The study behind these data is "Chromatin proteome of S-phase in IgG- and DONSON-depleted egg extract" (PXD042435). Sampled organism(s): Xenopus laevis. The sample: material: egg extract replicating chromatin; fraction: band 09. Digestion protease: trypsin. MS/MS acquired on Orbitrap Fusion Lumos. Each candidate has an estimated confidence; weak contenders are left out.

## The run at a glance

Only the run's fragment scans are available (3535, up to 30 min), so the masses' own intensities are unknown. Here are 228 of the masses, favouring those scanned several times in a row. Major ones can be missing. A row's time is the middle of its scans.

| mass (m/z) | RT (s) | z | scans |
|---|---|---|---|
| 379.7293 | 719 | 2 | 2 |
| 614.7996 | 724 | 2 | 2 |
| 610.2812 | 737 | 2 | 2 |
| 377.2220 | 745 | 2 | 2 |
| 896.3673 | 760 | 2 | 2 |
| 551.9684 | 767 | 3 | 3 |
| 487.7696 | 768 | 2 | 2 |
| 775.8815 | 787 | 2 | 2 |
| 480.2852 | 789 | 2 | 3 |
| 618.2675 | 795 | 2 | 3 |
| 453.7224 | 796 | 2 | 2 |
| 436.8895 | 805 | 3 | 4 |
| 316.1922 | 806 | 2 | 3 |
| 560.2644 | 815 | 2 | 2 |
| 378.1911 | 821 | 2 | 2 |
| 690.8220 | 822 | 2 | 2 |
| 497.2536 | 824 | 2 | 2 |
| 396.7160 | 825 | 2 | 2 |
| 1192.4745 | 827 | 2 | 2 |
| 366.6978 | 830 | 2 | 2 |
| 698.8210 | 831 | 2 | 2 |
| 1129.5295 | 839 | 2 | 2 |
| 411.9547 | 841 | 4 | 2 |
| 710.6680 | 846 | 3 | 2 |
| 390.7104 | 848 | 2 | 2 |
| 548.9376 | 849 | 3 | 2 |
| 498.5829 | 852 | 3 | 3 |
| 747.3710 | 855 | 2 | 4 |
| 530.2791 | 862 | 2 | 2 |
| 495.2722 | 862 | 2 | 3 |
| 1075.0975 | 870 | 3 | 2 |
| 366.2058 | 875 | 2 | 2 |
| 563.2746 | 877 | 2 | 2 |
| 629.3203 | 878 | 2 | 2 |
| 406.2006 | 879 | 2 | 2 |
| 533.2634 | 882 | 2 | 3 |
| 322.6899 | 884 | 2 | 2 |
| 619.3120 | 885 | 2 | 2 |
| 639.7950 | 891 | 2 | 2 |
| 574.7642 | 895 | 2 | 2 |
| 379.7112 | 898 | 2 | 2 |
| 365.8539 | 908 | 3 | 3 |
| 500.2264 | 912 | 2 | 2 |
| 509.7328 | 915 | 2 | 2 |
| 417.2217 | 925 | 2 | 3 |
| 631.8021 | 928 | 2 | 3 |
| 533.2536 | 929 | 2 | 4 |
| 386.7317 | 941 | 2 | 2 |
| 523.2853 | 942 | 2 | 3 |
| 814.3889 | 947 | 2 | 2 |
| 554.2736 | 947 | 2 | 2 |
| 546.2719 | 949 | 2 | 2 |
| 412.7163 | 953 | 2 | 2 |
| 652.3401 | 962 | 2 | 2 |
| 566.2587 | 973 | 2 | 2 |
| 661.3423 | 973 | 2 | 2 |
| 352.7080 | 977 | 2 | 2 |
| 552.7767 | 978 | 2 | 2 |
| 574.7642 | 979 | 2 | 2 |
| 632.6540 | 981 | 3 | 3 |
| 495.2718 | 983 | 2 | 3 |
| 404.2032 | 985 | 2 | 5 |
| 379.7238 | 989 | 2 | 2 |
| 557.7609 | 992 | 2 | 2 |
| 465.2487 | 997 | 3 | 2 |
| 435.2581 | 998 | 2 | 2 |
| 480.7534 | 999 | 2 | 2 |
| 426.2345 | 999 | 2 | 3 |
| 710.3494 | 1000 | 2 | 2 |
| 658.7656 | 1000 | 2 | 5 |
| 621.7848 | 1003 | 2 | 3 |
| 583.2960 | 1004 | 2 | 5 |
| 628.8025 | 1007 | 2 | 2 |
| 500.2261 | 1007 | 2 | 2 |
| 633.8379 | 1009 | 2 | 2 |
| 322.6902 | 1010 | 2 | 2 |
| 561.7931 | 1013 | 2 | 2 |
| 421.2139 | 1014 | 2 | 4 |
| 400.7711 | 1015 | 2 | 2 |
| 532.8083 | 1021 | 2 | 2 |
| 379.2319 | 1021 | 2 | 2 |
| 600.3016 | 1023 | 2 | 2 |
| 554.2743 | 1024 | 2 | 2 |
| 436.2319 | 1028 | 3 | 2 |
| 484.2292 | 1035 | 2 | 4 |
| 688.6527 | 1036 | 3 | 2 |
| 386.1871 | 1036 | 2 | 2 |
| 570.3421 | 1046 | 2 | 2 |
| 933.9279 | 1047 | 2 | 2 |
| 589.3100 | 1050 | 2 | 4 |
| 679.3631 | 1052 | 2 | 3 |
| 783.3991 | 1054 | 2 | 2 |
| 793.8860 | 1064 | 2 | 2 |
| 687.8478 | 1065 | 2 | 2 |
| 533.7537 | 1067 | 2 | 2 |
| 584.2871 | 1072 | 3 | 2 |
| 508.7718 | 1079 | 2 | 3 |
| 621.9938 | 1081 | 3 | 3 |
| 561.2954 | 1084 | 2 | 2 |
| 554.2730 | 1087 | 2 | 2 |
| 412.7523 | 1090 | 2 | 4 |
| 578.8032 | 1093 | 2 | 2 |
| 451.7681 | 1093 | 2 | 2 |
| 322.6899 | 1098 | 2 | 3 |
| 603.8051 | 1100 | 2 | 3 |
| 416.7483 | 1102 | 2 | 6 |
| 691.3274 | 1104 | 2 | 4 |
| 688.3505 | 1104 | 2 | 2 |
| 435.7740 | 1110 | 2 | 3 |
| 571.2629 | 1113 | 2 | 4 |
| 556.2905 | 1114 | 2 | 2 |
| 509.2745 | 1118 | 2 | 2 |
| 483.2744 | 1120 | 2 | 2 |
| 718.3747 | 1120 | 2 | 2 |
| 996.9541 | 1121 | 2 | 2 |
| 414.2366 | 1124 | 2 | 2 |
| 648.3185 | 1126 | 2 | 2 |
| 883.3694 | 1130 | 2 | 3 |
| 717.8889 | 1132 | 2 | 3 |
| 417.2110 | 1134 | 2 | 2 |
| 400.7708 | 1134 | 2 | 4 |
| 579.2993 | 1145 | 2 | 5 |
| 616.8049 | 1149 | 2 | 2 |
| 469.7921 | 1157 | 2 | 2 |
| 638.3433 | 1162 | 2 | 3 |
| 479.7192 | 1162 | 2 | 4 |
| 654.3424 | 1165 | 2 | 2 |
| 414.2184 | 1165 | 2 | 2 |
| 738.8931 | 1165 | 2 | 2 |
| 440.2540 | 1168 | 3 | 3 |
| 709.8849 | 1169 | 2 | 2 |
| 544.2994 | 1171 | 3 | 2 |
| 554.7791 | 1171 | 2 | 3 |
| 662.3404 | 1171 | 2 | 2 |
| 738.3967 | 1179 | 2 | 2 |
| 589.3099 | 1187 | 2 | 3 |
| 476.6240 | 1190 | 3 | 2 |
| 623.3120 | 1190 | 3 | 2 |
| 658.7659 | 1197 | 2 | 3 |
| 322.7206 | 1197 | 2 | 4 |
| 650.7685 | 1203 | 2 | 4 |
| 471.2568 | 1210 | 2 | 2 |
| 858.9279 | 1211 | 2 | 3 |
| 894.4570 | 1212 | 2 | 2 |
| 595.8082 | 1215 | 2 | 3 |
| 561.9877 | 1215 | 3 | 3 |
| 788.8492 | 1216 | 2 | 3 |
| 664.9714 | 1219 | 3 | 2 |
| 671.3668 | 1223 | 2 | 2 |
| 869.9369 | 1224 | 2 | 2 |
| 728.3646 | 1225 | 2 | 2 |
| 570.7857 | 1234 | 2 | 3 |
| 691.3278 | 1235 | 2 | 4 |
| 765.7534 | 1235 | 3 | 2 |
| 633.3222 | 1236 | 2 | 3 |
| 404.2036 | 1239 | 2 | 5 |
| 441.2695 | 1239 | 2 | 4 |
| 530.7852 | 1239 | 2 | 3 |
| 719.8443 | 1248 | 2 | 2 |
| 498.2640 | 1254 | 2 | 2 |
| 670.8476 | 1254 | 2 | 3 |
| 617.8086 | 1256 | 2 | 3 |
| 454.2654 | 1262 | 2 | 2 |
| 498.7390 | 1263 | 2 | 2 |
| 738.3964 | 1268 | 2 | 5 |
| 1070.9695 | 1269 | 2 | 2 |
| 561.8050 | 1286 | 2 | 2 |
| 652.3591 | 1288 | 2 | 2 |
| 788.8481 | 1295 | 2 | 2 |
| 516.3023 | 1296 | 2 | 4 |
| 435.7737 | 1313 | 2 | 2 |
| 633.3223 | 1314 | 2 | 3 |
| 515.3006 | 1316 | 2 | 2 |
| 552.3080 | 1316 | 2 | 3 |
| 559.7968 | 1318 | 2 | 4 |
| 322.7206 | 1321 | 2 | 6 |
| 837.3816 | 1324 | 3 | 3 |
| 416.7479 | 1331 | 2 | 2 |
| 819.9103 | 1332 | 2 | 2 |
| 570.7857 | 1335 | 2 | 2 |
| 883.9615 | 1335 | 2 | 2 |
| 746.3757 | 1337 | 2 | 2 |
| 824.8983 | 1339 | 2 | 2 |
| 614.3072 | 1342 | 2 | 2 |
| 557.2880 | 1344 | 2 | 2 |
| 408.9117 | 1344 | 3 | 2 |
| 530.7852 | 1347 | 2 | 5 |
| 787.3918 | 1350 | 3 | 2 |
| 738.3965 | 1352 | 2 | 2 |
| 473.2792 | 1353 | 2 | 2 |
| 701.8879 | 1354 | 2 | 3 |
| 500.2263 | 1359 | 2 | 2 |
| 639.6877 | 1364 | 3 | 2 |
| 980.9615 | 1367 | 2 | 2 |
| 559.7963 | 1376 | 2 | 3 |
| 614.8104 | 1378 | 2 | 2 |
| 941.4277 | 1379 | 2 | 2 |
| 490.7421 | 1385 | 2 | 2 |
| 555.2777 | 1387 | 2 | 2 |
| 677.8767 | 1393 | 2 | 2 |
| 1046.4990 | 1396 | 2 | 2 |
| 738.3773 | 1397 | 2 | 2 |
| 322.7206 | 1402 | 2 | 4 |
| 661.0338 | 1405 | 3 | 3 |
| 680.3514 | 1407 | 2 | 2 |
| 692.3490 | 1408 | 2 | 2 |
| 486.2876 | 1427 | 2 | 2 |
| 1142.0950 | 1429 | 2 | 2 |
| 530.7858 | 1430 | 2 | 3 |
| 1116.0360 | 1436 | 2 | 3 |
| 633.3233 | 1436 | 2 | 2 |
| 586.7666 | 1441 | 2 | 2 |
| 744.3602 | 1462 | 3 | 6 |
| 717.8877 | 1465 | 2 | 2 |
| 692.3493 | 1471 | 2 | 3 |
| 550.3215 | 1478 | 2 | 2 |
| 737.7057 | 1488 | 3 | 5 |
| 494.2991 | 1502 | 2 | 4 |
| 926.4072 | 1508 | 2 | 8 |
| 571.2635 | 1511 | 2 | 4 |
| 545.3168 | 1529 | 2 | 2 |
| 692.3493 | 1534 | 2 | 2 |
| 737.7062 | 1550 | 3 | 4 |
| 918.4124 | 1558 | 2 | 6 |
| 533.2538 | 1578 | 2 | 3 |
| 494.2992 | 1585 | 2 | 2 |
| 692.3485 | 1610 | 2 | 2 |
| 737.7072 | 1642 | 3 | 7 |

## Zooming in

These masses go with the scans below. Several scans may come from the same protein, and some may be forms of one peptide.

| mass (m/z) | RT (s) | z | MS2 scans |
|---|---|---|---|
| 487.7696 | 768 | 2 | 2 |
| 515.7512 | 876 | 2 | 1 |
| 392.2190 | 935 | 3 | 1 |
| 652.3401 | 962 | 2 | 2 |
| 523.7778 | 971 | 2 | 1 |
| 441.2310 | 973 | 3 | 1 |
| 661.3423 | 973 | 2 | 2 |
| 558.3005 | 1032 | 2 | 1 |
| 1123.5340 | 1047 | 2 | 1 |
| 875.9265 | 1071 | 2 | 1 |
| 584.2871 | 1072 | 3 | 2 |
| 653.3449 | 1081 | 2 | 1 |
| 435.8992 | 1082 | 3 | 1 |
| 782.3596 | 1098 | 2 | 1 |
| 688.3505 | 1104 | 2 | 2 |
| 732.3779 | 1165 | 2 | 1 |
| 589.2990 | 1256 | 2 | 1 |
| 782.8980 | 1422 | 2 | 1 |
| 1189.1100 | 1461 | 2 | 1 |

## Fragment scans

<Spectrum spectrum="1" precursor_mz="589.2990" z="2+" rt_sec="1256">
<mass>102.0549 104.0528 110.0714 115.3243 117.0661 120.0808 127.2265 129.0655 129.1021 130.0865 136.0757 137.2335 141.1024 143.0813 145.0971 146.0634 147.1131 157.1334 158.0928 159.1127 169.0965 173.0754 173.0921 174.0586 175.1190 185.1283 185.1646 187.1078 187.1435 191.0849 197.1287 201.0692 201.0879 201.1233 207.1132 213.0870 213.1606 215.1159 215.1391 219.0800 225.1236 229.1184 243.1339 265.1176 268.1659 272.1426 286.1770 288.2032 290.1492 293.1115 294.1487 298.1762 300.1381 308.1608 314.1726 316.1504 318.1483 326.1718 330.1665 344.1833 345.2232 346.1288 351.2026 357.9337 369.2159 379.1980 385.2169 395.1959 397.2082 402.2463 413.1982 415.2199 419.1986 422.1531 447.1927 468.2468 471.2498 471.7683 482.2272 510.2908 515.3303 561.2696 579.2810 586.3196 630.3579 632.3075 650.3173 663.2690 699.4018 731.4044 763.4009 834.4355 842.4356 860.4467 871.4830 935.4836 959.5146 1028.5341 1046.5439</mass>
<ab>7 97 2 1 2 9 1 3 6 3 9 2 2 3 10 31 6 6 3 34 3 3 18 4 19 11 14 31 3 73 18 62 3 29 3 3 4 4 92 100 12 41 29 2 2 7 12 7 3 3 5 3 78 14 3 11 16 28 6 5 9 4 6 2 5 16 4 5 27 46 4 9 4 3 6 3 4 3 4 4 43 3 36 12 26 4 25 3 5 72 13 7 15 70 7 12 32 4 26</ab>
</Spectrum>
Explained peaks:
  175.12 y1 +R
  288.20 y2 +L
  345.22 y3 +G
  402.25 y4 +G
  515.33 y5 +I
  630.36 y6 +D
  731.40 y7 +T
  860.45 y8 +E
  959.51 y9 +V
  1046.54 y10 +S
  219.08 b2 +MS
  318.15 b3 +V
  447.19 b4 +E
  663.27 b6 +TD
  158.09 y1-NH3
  385.22 y4-NH3
  842.44 y8-H2O
  1028.53 y10-H2O
  201.07 b2-H2O
  300.14 b3-H2O
  191.08 a2
  419.20 a4
  159.11 SV-CO internal
  169.10 SV-H2O internal
  187.11 SV internal
  201.12 VE-CO internal
  229.12 VE internal
  316.15 SVE internal
  330.17 VET internal
  102.05 immonium E
  104.05 immonium M
Best match: MSVETDIGGLR (high, 99%)
Looks chimeric with: EITALAPSTM[+15.9949]K, charge 2, m/z 589.31; its peaks: y1 147.11, b2 243.13, y2 294.15, b3 344.18, y3 395.20, b4 415.22, y4 482.23, y5 579.28, y6 650.32, y7 763.40, y8 834.44, y9 935.48

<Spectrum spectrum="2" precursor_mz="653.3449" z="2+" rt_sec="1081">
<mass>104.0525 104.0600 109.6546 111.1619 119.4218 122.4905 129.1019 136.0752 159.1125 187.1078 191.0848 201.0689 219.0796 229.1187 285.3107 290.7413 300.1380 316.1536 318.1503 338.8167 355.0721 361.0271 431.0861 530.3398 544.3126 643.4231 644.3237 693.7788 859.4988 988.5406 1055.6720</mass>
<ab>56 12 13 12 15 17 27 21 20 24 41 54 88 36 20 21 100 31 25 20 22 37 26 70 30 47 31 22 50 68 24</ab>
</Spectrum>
Compared with scan 1, this peptide measures about 128.09 Da heavier. Recurring here: scan 1's b2 and b3. Shifted by that mass: that scan's y4 to 530.34 (y5 here), y5 to 643.42 (y6 here), y7 to 859.50 (y8 here), y8 to 988.54 (y9 here).
Explained peaks:
  530.34 y5
  643.42 y6 +I
  859.50 y8 +TD
  988.54 y9 +E
  544.31 y10²⁺ +V
  219.08 b2 +MS
  318.15 b3 +V
  129.10 y1-H2O
  201.07 b2-H2O
  300.14 b3-H2O
  191.08 a2
  159.11 SV-CO internal
  187.11 SV internal
  229.12 VE internal
  104.05 immonium M
Best match: MSVETDIGGLRK (fairly high, 90%)

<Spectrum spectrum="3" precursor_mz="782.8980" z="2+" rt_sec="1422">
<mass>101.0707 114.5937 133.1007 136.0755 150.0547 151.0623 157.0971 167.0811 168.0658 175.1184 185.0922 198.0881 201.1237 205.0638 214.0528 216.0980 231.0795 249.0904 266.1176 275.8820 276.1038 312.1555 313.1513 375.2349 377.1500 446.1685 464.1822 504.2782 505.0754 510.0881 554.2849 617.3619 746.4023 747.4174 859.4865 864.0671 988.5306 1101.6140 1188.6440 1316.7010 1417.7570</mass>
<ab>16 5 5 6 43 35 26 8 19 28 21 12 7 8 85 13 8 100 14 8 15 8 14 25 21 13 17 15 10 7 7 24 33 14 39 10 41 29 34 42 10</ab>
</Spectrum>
Explained peaks:
  175.12 y1 +R
  375.23 y3 +SL
  504.28 y4 +E
  617.36 y5 +L
  746.40 y6 +E
  859.49 y7 +I
  988.53 y8 +E
  1101.61 y9 +L
  1188.64 y10 +S
  1316.70 y11 +Q
  249.09 b2 +TM[+15.9949]
  377.15 b3 +Q
  464.18 b4 +S
  185.09 b2-CH4SO
  231.08 b2-H2O
  313.15 b3-CH4SO
  446.17 b4-H2O
  198.09 QS-H2O internal
  201.12 SL internal
  216.10 QS internal
  276.10 M[+15.9949]Q internal
  101.07 immonium Q
Best match: TM[+15.9949]QSLEIELESLR (high, 99%)

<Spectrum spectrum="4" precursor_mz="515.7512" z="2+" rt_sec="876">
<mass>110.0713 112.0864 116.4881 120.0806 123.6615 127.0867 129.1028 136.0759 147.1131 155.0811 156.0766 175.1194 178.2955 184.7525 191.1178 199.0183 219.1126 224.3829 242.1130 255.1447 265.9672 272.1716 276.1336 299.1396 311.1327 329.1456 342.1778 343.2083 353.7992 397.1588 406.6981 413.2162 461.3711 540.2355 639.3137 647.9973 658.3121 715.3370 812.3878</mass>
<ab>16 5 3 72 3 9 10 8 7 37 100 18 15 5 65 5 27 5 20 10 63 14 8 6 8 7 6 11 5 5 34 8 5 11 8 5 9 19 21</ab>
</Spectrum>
Explained peaks:
  156.08 y1 +H
  255.14 y2 +V
  342.18 y3 +S
  413.22 y4 +A
  658.31 y7 +SSA
  715.34 y8 +G
  812.39 y9 +P
  406.70 y9²⁺
  219.11 b2 +FA
  191.12 a2
  127.09 PG-CO internal
  155.08 PG internal
  242.11 PGS internal
  329.15 PGSS internal
  110.07 immonium H
  120.08 immonium F
Best match: FAPGSSAASVH (high, 99%)

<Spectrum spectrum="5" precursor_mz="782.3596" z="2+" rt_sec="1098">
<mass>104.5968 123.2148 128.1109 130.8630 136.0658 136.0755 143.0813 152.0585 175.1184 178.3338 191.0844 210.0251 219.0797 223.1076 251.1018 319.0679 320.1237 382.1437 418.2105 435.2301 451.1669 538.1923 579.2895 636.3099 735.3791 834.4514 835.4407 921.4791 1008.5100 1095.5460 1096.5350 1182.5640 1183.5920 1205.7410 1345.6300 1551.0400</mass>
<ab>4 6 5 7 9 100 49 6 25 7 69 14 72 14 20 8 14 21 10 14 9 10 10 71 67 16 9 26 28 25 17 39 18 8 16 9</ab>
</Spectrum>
Explained peaks:
  175.12 y1 +R
  435.23 y3 +PY
  579.29 y5 +GS
  636.31 y6 +G
  735.38 y7 +V
  834.45 y8 +V
  921.48 y9 +S
  1008.51 y10 +S
  1095.55 y11 +S
  1182.56 y12 +S
  1345.63 y13 +Y
  219.08 b2 +SM
  382.14 b3 +Y
  418.21 y3-NH3
  451.17 b4-H2O
  538.19 b5-H2O
  191.08 a2
  223.11 YS-CO internal
  251.10 YS internal
  136.08 immonium Y
Best match: SMYSSSSVVGGSPYR (high, 99%)

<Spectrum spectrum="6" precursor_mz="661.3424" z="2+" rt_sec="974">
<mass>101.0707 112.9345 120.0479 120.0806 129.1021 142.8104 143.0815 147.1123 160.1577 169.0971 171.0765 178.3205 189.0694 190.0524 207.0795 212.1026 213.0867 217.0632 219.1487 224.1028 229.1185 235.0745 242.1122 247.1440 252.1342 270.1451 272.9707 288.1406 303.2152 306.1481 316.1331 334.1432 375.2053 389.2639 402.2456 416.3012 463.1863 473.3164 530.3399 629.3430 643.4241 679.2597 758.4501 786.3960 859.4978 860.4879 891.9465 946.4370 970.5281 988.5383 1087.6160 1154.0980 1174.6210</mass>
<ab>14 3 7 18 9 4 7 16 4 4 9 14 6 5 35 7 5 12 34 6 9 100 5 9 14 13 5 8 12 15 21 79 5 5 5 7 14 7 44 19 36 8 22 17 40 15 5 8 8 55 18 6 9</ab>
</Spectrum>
Compared with scan 2, the neutral mass is about 15.99 Da heavier. Recurring here: that scan's y5, y6, y8 and y9. Moved by the same mass: that scan's b2 to 235.07, b3 to 334.14.
Explained peaks:
  147.11 y1 +K
  303.22 y2 +R
  416.30 y3 +L
  473.32 y4 +G
  530.34 y5 +G
  643.42 y6 +I
  758.45 y7 +D
  859.50 y8 +T
  988.54 y9 +E
  1087.62 y10 +V
  235.07 b2 +M[+15.9949]S
  334.14 b3 +V
  463.19 b4 +E
  679.26 b6 +TD
  129.10 y1-H2O
  970.53 y9-H2O
  171.08 b2-CH4SO
  217.06 b2-H2O
  270.15 b3-CH4SO
  316.13 b3-H2O
  120.05 a1
  207.08 a2
  306.15 a3
  629.34 precursor-CH4SO²⁺
  229.12 VE internal
Best match: M[+15.9949]SVETDIGGLRK (high, 99%)

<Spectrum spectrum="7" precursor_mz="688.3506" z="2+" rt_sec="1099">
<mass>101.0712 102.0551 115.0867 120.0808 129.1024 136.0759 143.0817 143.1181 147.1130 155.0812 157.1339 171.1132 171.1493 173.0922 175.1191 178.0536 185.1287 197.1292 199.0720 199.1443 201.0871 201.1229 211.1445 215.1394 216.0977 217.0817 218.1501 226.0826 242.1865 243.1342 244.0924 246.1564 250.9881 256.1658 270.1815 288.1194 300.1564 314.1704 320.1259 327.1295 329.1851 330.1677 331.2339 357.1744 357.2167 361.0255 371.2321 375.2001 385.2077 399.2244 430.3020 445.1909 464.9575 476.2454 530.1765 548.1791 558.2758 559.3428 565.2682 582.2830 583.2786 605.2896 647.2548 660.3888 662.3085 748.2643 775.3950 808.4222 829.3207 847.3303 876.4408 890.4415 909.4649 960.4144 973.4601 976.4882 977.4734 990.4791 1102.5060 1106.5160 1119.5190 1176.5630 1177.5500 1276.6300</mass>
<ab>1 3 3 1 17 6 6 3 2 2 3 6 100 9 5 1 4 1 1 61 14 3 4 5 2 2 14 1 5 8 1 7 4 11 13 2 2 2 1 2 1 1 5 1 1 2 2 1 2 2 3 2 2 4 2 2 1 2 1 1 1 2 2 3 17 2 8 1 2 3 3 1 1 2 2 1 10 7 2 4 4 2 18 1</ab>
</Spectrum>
Explained peaks:
  218.15 y2 +KA
  331.23 y3 +L
  430.30 y4 +V
  559.34 y5 +E
  660.39 y6 +T
  890.44 y8 +N[+0.9840]D
  977.47 y9 +S
  1106.52 y10 +E
  1177.55 y11 +A
  1276.63 y12 +V
  199.14 b2 +VV
  270.18 b3 +A
  399.22 b4 +E
  201.12 y2-NH3
  583.28 b6-H2O
  171.15 a2
  242.19 a3
  143.12 VA-CO internal
  171.11 VA internal
  173.09 AE-CO internal
  199.07 ES-H2O internal
  201.09 AE internal
  217.08 ES internal
  288.12 AES internal
  300.16 VAE internal
  330.17 TEV internal
  445.19 DTEV internal
  102.06 immonium E
Best match: VVAESN[+0.9840]DTEVLKA (fairly high, 95%)

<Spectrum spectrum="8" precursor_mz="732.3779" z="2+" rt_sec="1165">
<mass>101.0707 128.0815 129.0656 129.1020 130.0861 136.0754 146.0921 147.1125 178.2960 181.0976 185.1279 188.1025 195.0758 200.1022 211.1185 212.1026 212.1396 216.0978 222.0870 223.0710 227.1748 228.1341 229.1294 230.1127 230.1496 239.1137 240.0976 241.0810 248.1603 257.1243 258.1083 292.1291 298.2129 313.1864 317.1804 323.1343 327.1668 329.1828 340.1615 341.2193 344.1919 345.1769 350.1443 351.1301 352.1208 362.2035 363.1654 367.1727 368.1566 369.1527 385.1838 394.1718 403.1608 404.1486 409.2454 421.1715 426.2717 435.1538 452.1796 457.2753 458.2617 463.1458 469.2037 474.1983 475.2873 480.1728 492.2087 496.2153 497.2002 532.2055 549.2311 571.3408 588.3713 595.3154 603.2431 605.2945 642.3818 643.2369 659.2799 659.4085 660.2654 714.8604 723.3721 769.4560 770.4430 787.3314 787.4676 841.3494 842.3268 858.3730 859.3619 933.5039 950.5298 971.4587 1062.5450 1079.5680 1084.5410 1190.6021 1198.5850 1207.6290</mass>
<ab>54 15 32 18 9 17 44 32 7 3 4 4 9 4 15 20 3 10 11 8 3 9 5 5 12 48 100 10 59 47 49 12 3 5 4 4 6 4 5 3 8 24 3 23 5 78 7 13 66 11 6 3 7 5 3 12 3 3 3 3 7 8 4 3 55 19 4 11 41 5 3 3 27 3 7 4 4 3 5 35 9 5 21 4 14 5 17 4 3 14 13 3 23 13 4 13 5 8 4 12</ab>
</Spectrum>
Explained peaks:
  147.11 y1 +K
  248.16 y2 +T
  362.20 y3 +N
  475.29 y4 +L
  588.37 y5 +L
  659.41 y6 +A
  787.47 y7 +Q
  950.53 y8 +Y
  1079.57 y9 +E
  1207.63 y10 +Q
  257.12 b2 +QQ
  385.18 b3 +Q
  129.10 y1-H2O
  130.09 y1-NH3
  230.15 y2-H2O
  344.19 y3-H2O
  345.18 y3-NH3
  457.28 y4-H2O
  458.26 y4-NH3
  571.34 y5-NH3
  642.38 y6-NH3
  769.46 y7-H2O
  770.44 y7-NH3
  933.50 y8-NH3
  1062.55 y9-NH3
  1190.60 y10-NH3
  595.32 y10-H2O²⁺
  239.11 b2-H2O
  240.10 b2-NH3
  367.17 b3-H2O
  368.16 b3-NH3
  496.22 b4-H2O
  497.20 b4-NH3
  659.28 b5-H2O
  660.27 b5-NH3
  787.33 b6-H2O
  858.37 b7-H2O
  859.36 b7-NH3
  971.46 b8-H2O
  1084.54 b9-H2O
  1198.59 b10-H2O
  101.07 a1
  229.13 a2
  723.37 precursor-H2O²⁺
  185.13 AL internal
  188.10 NT-CO internal
  200.10 QA internal
  216.10 NT internal
  227.17 LL internal
  228.13 LN internal
  230.11 QE-CO internal
  258.11 QE internal
  292.13 YQ internal
  298.21 ALL internal
  313.19 QAL internal
  329.18 LNT internal
  341.22 LLN internal
  363.17 YQA internal
  403.16 QEY-H2O internal
  421.17 QEY internal
  426.27 QALL internal
  492.21 EYQA internal
  549.23 QQEY internal
  136.08 immonium Y
Best match: QQQEYQALLNTK (high, 99%)

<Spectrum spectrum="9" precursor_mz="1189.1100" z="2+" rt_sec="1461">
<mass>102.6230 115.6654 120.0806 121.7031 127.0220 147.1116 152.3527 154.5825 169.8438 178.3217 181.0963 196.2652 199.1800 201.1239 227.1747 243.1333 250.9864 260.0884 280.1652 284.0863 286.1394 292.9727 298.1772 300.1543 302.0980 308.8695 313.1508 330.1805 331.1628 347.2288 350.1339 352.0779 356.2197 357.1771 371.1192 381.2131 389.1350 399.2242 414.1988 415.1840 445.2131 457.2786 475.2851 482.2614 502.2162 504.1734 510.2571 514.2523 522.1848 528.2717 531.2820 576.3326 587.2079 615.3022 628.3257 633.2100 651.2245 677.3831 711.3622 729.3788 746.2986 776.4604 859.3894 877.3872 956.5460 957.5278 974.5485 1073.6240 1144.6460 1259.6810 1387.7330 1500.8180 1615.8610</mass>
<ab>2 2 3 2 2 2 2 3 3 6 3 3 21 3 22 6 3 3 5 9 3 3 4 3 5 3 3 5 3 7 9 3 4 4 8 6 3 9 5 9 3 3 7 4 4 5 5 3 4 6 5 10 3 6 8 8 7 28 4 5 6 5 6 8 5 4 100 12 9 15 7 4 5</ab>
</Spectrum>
Explained peaks:
  147.11 y1 +K
  347.23 y3 +TV
  475.29 y4 +Q
  576.33 y5 +T
  677.38 y6 +T
  776.46 y7 +V
  974.55 y9 +PT
  1073.62 y10 +V
  1144.65 y11 +A
  1259.68 y12 +D
  1387.73 y13 +Q
  1500.82 y14 +L
  1615.86 y15 +D
  227.17 b2 +LL
  356.22 b3 +E
  528.27 b5 +GD
  615.30 b6 +S
  877.39 b8 +FD
  457.28 y4-H2O
  956.55 y9-H2O
  957.53 y9-NH3
  510.26 b5-H2O
  859.39 b8-H2O
  199.18 a2
  201.12 TV internal
  243.13 LE internal
  260.09 GDS internal
  280.17 VPT-H2O internal
  284.09 EGD-H2O internal
  286.14 DAV internal
  298.18 VPT internal
  300.15 LEG internal
  302.10 EGD internal
  313.15 TTQ-H2O internal
  331.16 TTQ internal
  350.13 DSF internal
  357.18 DLQ internal
  399.22 PTVT internal
  414.20 QDAV internal
  415.18 LEGD internal
  628.33 PTVTTQ internal
  120.08 immonium F
Best match: LLEGDSFDLQDAVPTVTTQTVK (high, 99%)

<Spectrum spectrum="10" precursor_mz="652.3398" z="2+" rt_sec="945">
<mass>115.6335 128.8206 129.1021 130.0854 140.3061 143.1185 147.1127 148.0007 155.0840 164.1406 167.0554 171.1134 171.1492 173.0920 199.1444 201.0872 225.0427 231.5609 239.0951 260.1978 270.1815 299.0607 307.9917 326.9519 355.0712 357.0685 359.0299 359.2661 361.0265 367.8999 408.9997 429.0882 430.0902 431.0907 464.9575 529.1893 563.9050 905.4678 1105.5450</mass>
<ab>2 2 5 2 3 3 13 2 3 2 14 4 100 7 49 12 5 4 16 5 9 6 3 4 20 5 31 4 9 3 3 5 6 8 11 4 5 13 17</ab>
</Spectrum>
Against scan 7, the neutral mass is about 72.02 Da lighter. Recurring here: scan 7's b2 and b3. Moved by the same mass: that scan's y9 to 905.47 (y8 here), y11 to 1105.55 (y10 here).
Explained peaks:
  147.11 y1 +K
  260.20 y2 +L
  359.27 y3 +V
  905.47 y8
  1105.55 y10 +AE
  199.14 b2 +VV
  270.18 b3 +A
  129.10 y1-H2O
  130.09 y1-NH3
  171.15 a2
  143.12 VA-CO internal
  171.11 VA internal
  173.09 AE-CO internal
  201.09 AE internal
Best match: VVAESNDTEVLK (high, 99%)

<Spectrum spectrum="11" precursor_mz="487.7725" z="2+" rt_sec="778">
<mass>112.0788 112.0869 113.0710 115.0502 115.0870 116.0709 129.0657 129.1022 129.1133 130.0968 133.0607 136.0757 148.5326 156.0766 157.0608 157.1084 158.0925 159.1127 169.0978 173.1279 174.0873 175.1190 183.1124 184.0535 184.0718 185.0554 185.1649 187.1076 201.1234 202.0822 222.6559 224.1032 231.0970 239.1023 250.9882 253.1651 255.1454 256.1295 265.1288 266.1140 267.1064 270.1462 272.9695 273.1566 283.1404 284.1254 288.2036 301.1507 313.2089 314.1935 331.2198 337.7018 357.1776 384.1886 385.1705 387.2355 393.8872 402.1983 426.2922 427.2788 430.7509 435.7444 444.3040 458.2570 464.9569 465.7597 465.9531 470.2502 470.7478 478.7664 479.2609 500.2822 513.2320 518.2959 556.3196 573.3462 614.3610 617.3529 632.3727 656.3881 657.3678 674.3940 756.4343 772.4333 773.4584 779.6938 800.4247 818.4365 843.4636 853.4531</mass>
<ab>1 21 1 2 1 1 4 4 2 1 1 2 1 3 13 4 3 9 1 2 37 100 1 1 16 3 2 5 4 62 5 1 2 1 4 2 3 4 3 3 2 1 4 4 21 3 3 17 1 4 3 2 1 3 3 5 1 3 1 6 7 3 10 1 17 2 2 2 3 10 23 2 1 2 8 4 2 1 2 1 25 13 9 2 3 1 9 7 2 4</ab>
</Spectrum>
Explained peaks:
  175.12 y1 +R
  331.22 y2 +R
  444.30 y3 +L
  573.35 y4 +E
  674.39 y5 +T
  337.70 y5²⁺
  773.46 y6 +V
  387.24 y6²⁺
  430.75 y7²⁺ +S
  202.08 b2 +NS
  301.15 b3 +V
  402.20 b4 +T
  800.42 b7 +ELR
  157.11 y1-H2O
  158.09 y1-NH3
  313.21 y2-H2O
  314.19 y2-NH3
  426.29 y3-H2O
  427.28 y3-NH3
  556.32 y4-NH3
  656.39 y5-H2O
  657.37 y5-NH3
  756.43 y6-NH3
  843.46 y7-NH3
  184.07 b2-H2O
  185.06 b2-NH3
  283.14 b3-H2O
  284.13 b3-NH3
  384.19 b4-H2O
  385.17 b4-NH3
  513.23 b5-H2O
  174.09 a2
  273.16 a3
  772.43 a7
  478.77 precursor-H2O²⁺
  479.26 precursor-NH3²⁺
  159.11 SV-CO internal
  169.10 SV-H2O internal
  173.13 VT-CO internal
  183.11 VT-H2O internal
  187.11 SV internal
  201.12 VT internal
  231.10 TE internal
  500.28 TELR internal
  112.09 immonium R-NH3
  129.11 immonium R
Best match: NSVTELRR (high, 99%)

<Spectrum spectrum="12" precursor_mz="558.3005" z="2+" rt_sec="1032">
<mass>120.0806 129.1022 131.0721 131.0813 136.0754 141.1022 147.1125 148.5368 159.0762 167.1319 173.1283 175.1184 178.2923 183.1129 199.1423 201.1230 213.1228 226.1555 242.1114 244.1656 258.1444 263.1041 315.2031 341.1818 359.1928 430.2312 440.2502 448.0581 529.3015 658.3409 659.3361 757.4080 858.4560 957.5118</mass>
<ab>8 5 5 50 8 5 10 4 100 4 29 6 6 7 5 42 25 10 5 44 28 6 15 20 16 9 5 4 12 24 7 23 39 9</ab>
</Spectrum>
Explained peaks:
  147.11 y1 +K
  244.17 y2 +P
  315.20 y3 +A
  430.23 y4 +D
  529.30 y5 +V
  658.34 y6 +E
  757.41 y7 +V
  858.46 y8 +T
  159.08 b2 +SA
  258.14 b3 +V
  359.19 b4 +T
  129.10 y1-H2O
  226.16 y2-H2O
  341.18 b4-H2O
  440.25 b5-H2O
  131.08 a2
  173.13 VT-CO internal
  183.11 VT-H2O internal
  201.12 VT internal
Best match: SAVTVEVDAPK (high, 99%)

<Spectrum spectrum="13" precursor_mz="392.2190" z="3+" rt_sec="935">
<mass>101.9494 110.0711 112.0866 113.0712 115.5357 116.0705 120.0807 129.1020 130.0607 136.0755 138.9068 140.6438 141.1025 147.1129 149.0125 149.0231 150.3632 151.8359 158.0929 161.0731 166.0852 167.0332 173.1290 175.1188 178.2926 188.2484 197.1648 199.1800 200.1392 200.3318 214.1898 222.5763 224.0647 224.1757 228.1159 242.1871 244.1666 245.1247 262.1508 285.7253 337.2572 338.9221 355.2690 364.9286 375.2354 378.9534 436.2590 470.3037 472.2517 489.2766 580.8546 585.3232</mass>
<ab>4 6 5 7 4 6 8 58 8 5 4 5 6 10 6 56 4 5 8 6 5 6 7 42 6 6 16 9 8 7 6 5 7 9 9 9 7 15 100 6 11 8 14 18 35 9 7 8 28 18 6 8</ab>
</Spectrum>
Explained peaks:
  175.12 y1 +R
  262.15 y2 +S
  375.24 y3 +I
  489.28 y4 +N
  242.19 b2 +KL
  355.27 b3 +I
  470.30 b4 +D
  585.32 b5 +D
  158.09 y1-NH3
  245.12 y2-NH3
  472.25 y4-NH3
  224.18 b2-H2O
  337.26 b3-H2O
  214.19 a2
  112.09 immonium R-NH3
Best match: KLIDDTNISR (high, 99%)

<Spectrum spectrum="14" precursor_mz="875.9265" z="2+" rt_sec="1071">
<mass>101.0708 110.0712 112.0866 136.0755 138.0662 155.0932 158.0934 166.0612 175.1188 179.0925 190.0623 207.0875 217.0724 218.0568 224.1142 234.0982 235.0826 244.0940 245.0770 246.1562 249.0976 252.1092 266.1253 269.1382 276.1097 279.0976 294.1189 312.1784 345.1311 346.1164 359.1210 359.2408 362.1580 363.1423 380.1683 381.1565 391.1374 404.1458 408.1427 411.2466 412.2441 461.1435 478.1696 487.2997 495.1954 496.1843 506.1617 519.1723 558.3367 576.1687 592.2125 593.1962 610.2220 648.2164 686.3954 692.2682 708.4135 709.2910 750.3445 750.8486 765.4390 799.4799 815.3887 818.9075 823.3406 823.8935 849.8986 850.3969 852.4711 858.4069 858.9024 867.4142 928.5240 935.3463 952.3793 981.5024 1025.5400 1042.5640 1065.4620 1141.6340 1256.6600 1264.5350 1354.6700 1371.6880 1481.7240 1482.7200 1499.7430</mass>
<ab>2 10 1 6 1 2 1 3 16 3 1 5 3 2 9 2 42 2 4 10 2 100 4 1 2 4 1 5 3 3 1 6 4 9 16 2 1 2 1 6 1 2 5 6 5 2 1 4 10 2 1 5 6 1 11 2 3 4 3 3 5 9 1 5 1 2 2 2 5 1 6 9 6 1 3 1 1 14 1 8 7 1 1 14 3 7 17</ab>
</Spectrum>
Explained peaks:
  175.12 y1 +R
  246.16 y2 +A
  359.24 y3 +I
  487.30 y4 +Q
  558.34 y5 +A
  686.40 y6 +Q
  799.48 y7 +L
  928.52 y8 +E
  1042.56 y9 +N
  1141.63 y10 +V
  1256.66 y11 +D
  1371.69 y12 +D
  1499.74 y13 +Q
  818.91 y14²⁺ +H
  252.11 b2 +NH
  380.17 b3 +Q
  495.20 b4 +D
  610.22 b5 +D
  709.29 b6 +V
  823.34 b7 +N
  952.38 b8 +E
  1065.46 b9 +L
  158.09 y1-NH3
  1025.54 y9-NH3
  1354.67 y12-NH3
  1481.72 y13-H2O
  1482.72 y13-NH3
  234.10 b2-H2O
  235.08 b2-NH3
  362.16 b3-H2O
  363.14 b3-NH3
  478.17 b4-NH3
  592.21 b5-H2O
  593.20 b5-NH3
  692.27 b6-NH3
  935.35 b8-NH3
  224.11 a2
  867.41 precursor-NH3²⁺
  244.09 QD internal
  266.13 HQ internal
  359.12 QDD internal
  101.07 immonium Q
  110.07 immonium H
  112.09 immonium R-NH3
Best match: NHQDDVNELQAQIAR (high, 99%)

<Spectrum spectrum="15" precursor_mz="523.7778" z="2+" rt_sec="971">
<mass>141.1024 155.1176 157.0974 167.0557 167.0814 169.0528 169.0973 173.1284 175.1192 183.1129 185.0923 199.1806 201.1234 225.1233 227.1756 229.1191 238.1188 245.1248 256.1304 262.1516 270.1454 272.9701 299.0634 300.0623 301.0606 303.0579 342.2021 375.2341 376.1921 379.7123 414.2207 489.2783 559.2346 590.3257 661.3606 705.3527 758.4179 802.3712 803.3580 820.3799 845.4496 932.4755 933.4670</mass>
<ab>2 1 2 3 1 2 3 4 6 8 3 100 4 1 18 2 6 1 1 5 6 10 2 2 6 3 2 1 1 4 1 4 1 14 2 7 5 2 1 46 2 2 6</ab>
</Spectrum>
Relative to scan 13, the neutral mass is about 128.09 Da lighter. Shared peaks include that scan's y1, y2, y3 and y4. Moved by the same mass: that scan's b3 to 227.18 (b2 here), b4 to 342.20 (b3 here).
Explained peaks:
  175.12 y1 +R
  262.15 y2 +S
  375.23 y3 +I
  489.28 y4 +N
  590.33 y5 +T
  705.35 y6 +D
  820.38 y7 +D
  933.47 y8 +I
  227.18 b2 +LI
  342.20 b3 +D
  245.12 y2-NH3
  802.37 y7-H2O
  803.36 y7-NH3
  199.18 a2
  229.12 ID internal
Best match: LIDDTNISR (high, 99%)
Looks chimeric with: LSSPATLNSR, charge 2, m/z 523.29; its peaks: b2 201.12, y3 376.19, y6 661.36, y7 758.42, y8 845.45, y9 932.48

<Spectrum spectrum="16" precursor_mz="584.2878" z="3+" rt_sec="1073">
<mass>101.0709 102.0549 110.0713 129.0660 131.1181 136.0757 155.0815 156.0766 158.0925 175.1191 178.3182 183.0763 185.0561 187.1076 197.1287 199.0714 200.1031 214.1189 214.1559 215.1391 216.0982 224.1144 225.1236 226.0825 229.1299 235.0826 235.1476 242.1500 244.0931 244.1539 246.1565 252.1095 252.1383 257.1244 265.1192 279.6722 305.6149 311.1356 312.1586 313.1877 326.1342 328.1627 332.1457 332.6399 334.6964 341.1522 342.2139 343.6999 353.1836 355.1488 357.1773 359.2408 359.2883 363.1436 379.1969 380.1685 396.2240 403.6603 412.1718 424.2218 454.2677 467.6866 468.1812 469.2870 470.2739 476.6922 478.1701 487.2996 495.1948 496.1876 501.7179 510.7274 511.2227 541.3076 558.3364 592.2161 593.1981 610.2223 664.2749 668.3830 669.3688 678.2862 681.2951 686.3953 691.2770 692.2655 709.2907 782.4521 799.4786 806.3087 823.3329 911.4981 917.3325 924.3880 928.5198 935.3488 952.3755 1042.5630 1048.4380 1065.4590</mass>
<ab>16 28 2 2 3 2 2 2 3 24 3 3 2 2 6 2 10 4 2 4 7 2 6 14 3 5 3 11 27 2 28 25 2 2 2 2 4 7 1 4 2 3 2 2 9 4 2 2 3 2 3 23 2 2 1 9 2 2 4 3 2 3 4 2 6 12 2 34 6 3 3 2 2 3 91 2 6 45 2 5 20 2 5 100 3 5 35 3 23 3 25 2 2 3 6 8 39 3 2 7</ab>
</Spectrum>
The same neutral mass as scan 14, in a different charge state and at about the same time. The peaks in common include scan 14's y2, y3, y4, y5, y6, y7, y8 and y9.
Explained peaks:
  175.12 y1 +R
  246.16 y2 +A
  359.24 y3 +I
  487.30 y4 +Q
  244.15 y4²⁺
  558.34 y5 +A
  279.67 y5²⁺
  686.40 y6 +Q
  343.70 y6²⁺
  799.48 y7 +L
  928.52 y8 +E
  1042.56 y9 +N
  252.11 b2 +NH
  380.17 b3 +Q
  495.19 b4 +D
  610.22 b5 +D
  305.61 b5²⁺
  709.29 b6 +V
  355.15 b6²⁺
  823.33 b7 +N
  412.17 b7²⁺
  952.38 b8 +E
  476.69 b8²⁺
  1065.46 b9 +L
  158.09 y1-NH3
  229.13 y2-NH3
  342.21 y3-NH3
  469.29 y4-H2O
  470.27 y4-NH3
  541.31 y5-NH3
  669.37 y6-NH3
  782.45 y7-NH3
  911.50 y8-NH3
  235.08 b2-NH3
  363.14 b3-NH3
  478.17 b4-NH3
  592.22 b5-H2O
  593.20 b5-NH3
  691.28 b6-H2O
  692.27 b6-NH3
  806.31 b7-NH3
  403.66 b7-NH3²⁺
  935.35 b8-NH3
  467.69 b8-H2O²⁺
  468.18 b8-NH3²⁺
  1048.44 b9-NH3
  224.11 a2
  681.30 a6
  924.39 a8
  200.10 QA internal
  214.12 VN internal
  214.16 LQ-CO internal
  216.10 QD-CO internal
  242.15 LQ internal
  244.09 QD internal
  313.19 LQA internal
  328.16 QAQ internal
  357.18 NEL internal
  101.07 immonium Q
  102.05 immonium E
  110.07 immonium H
Best match: NHQDDVNELQAQIAR (high, 99%)

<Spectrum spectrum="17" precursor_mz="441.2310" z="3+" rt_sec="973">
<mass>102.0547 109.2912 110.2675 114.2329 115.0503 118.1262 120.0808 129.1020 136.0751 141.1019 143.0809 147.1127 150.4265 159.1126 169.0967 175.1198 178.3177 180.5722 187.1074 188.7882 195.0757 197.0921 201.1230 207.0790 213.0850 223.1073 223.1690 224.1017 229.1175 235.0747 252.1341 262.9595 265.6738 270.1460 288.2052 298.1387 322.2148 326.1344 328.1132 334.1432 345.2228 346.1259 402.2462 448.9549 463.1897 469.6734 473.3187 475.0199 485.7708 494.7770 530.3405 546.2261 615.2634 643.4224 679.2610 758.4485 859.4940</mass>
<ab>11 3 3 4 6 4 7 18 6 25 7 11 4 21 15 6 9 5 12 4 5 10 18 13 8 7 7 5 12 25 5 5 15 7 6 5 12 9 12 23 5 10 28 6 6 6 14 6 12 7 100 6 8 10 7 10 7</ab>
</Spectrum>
Same neutral mass as scan 6, at another charge and at about the same time. Shared peaks include scan 6's b4, b6, y1, y4, y5, y6, y7 and y8.
Explained peaks:
  147.11 y1 +K
  473.32 y4 +GLR
  530.34 y5 +G
  265.67 y5²⁺
  643.42 y6 +I
  322.21 y6²⁺
  758.45 y7 +D
  859.49 y8 +T
  494.78 y9²⁺ +E
  235.07 b2 +M[+15.9949]S
  334.14 b3 +V
  463.19 b4 +E
  679.26 b6 +TD
  129.10 y1-H2O
  485.77 y9-H2O²⁺
  270.15 b3-CH4SO
  546.23 b5-H2O
  615.26 b6-CH4SO
  207.08 a2
  115.05 GG internal
  159.11 SV-CO internal
  169.10 SV-H2O internal
  187.11 SV internal
  201.12 VE-CO internal
  229.12 VE internal
  328.11 ETD-H2O internal
  346.13 ETD internal
  102.05 immonium E
Best match: M[+15.9949]SVETDIGGLRK (high, 99%)

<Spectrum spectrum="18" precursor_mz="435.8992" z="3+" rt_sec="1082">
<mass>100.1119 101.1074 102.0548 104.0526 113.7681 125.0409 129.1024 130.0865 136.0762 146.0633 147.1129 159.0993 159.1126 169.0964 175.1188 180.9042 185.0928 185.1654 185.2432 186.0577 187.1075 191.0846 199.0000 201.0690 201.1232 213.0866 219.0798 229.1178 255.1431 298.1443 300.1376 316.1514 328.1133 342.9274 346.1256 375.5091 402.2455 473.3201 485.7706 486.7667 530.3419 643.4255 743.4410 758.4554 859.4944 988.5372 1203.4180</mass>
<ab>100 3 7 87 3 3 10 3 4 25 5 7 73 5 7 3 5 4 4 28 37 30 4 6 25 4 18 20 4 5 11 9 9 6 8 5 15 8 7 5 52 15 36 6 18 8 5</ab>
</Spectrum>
The same neutral mass as scan 2, at another charge and at about the same time. Shared peaks include scan 2's b2, y5, y6, y8 and y9.
Explained peaks:
  147.11 y1 +K
  473.32 y4 +GLR
  530.34 y5 +G
  643.43 y6 +I
  758.46 y7 +D
  859.49 y8 +T
  988.54 y9 +E
  219.08 b2 +MS
  129.10 y1-H2O
  130.09 y1-NH3
  485.77 y9-H2O²⁺
  201.07 b2-H2O
  300.14 b3-H2O
  191.08 a2
  316.15 SVE internal
  328.11 ETD-H2O internal
  346.13 ETD internal
  101.11 immonium K
  102.05 immonium E
  104.05 immonium M
Best match: MSVETDIGGLRK (high, 99%)

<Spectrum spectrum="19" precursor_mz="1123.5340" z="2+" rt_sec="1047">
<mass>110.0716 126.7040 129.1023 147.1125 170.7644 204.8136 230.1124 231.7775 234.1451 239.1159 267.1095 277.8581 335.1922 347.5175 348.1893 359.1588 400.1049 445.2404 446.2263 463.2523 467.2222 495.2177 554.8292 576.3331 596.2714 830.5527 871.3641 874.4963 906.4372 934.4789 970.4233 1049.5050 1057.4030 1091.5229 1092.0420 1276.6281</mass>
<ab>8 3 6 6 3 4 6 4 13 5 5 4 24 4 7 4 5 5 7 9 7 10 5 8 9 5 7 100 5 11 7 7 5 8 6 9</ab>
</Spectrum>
Explained peaks:
  147.11 y1 +K
  234.15 y2 +S
  335.19 y3 +T
  463.25 y4 +Q
  576.33 y5 +L
  934.48 y8 +TQE
  1049.51 y9 +D
  1276.63 y11 +NI
  495.22 b4
  596.27 b5 +T
  871.36 b7 +M[+15.9949]Q
  970.42 b8 +V
  129.10 y1-H2O
  445.24 y4-H2O
  446.23 y4-NH3
  467.22 a4
  230.11 TQ internal
  267.11 EH internal
  110.07 immonium H
Best match: VEEHTM[+15.9949]QVNIDTQELQTSK (high, 99%)

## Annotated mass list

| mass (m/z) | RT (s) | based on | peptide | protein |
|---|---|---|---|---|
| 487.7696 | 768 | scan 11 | NSVTELRR | krt18-b (or a close relative) |
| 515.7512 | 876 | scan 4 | FAPGSSAASVH | krt18-b (or a close relative) |
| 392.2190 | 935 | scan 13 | KLIDDTNISR | krt18-b (or a close relative) |
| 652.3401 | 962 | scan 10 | VVAESNDTEVLK | krt18-b (or a close relative) |
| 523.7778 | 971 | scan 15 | LIDDTNISR | krt18-b (or a close relative) |
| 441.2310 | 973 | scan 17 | M[+15.9949]SVETDIGGLRK | krt18-b (or a close relative) |
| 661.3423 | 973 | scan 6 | M[+15.9949]SVETDIGGLRK | krt18-b (or a close relative) |
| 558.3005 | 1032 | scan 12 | SAVTVEVDAPK | krt18-b (or a close relative) |
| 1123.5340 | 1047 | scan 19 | VEEHTM[+15.9949]QVNIDTQELQTSK | krt18-b (or a close relative) |
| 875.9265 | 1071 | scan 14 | NHQDDVNELQAQIAR | krt18-b (or a close relative) |
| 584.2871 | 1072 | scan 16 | NHQDDVNELQAQIAR | krt18-b (or a close relative) |
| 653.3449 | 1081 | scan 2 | MSVETDIGGLRK | krt18-b (or a close relative) |
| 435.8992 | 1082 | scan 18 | MSVETDIGGLRK | krt18-b (or a close relative) |
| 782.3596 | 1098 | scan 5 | SMYSSSSVVGGSPYR | krt18-b (or a close relative) |
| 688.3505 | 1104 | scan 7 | VVAESN[+0.9840]DTEVLKA | krt18-b (or a close relative) |
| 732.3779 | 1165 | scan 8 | QQQEYQALLNTK | krt18-b (or a close relative) |
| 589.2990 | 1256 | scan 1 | MSVETDIGGLR | krt18-b (or a close relative) |
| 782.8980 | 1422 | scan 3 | TM[+15.9949]QSLEIELESLR | krt18-b (or a close relative) |
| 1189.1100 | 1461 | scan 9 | LLEGDSFDLQDAVPTVTTQTVK | krt18-b (or a close relative) |

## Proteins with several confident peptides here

- Scans 1, 2, 3, 4, 5, 6, 7, 8, 9, 10, 11, 12, 13, 14, 15, 16, 17, 18 and 19: 15 peptides of Keratin, type I cytoskeletal 18-B (krt18-b, Q7SY65). These scans cover residues 6-20, 28-38, 178-198, 218-243, 277-316, 361-372, 385-406 and 420-432 of its 432 residues. 7 of the peptides could also come from a close relative.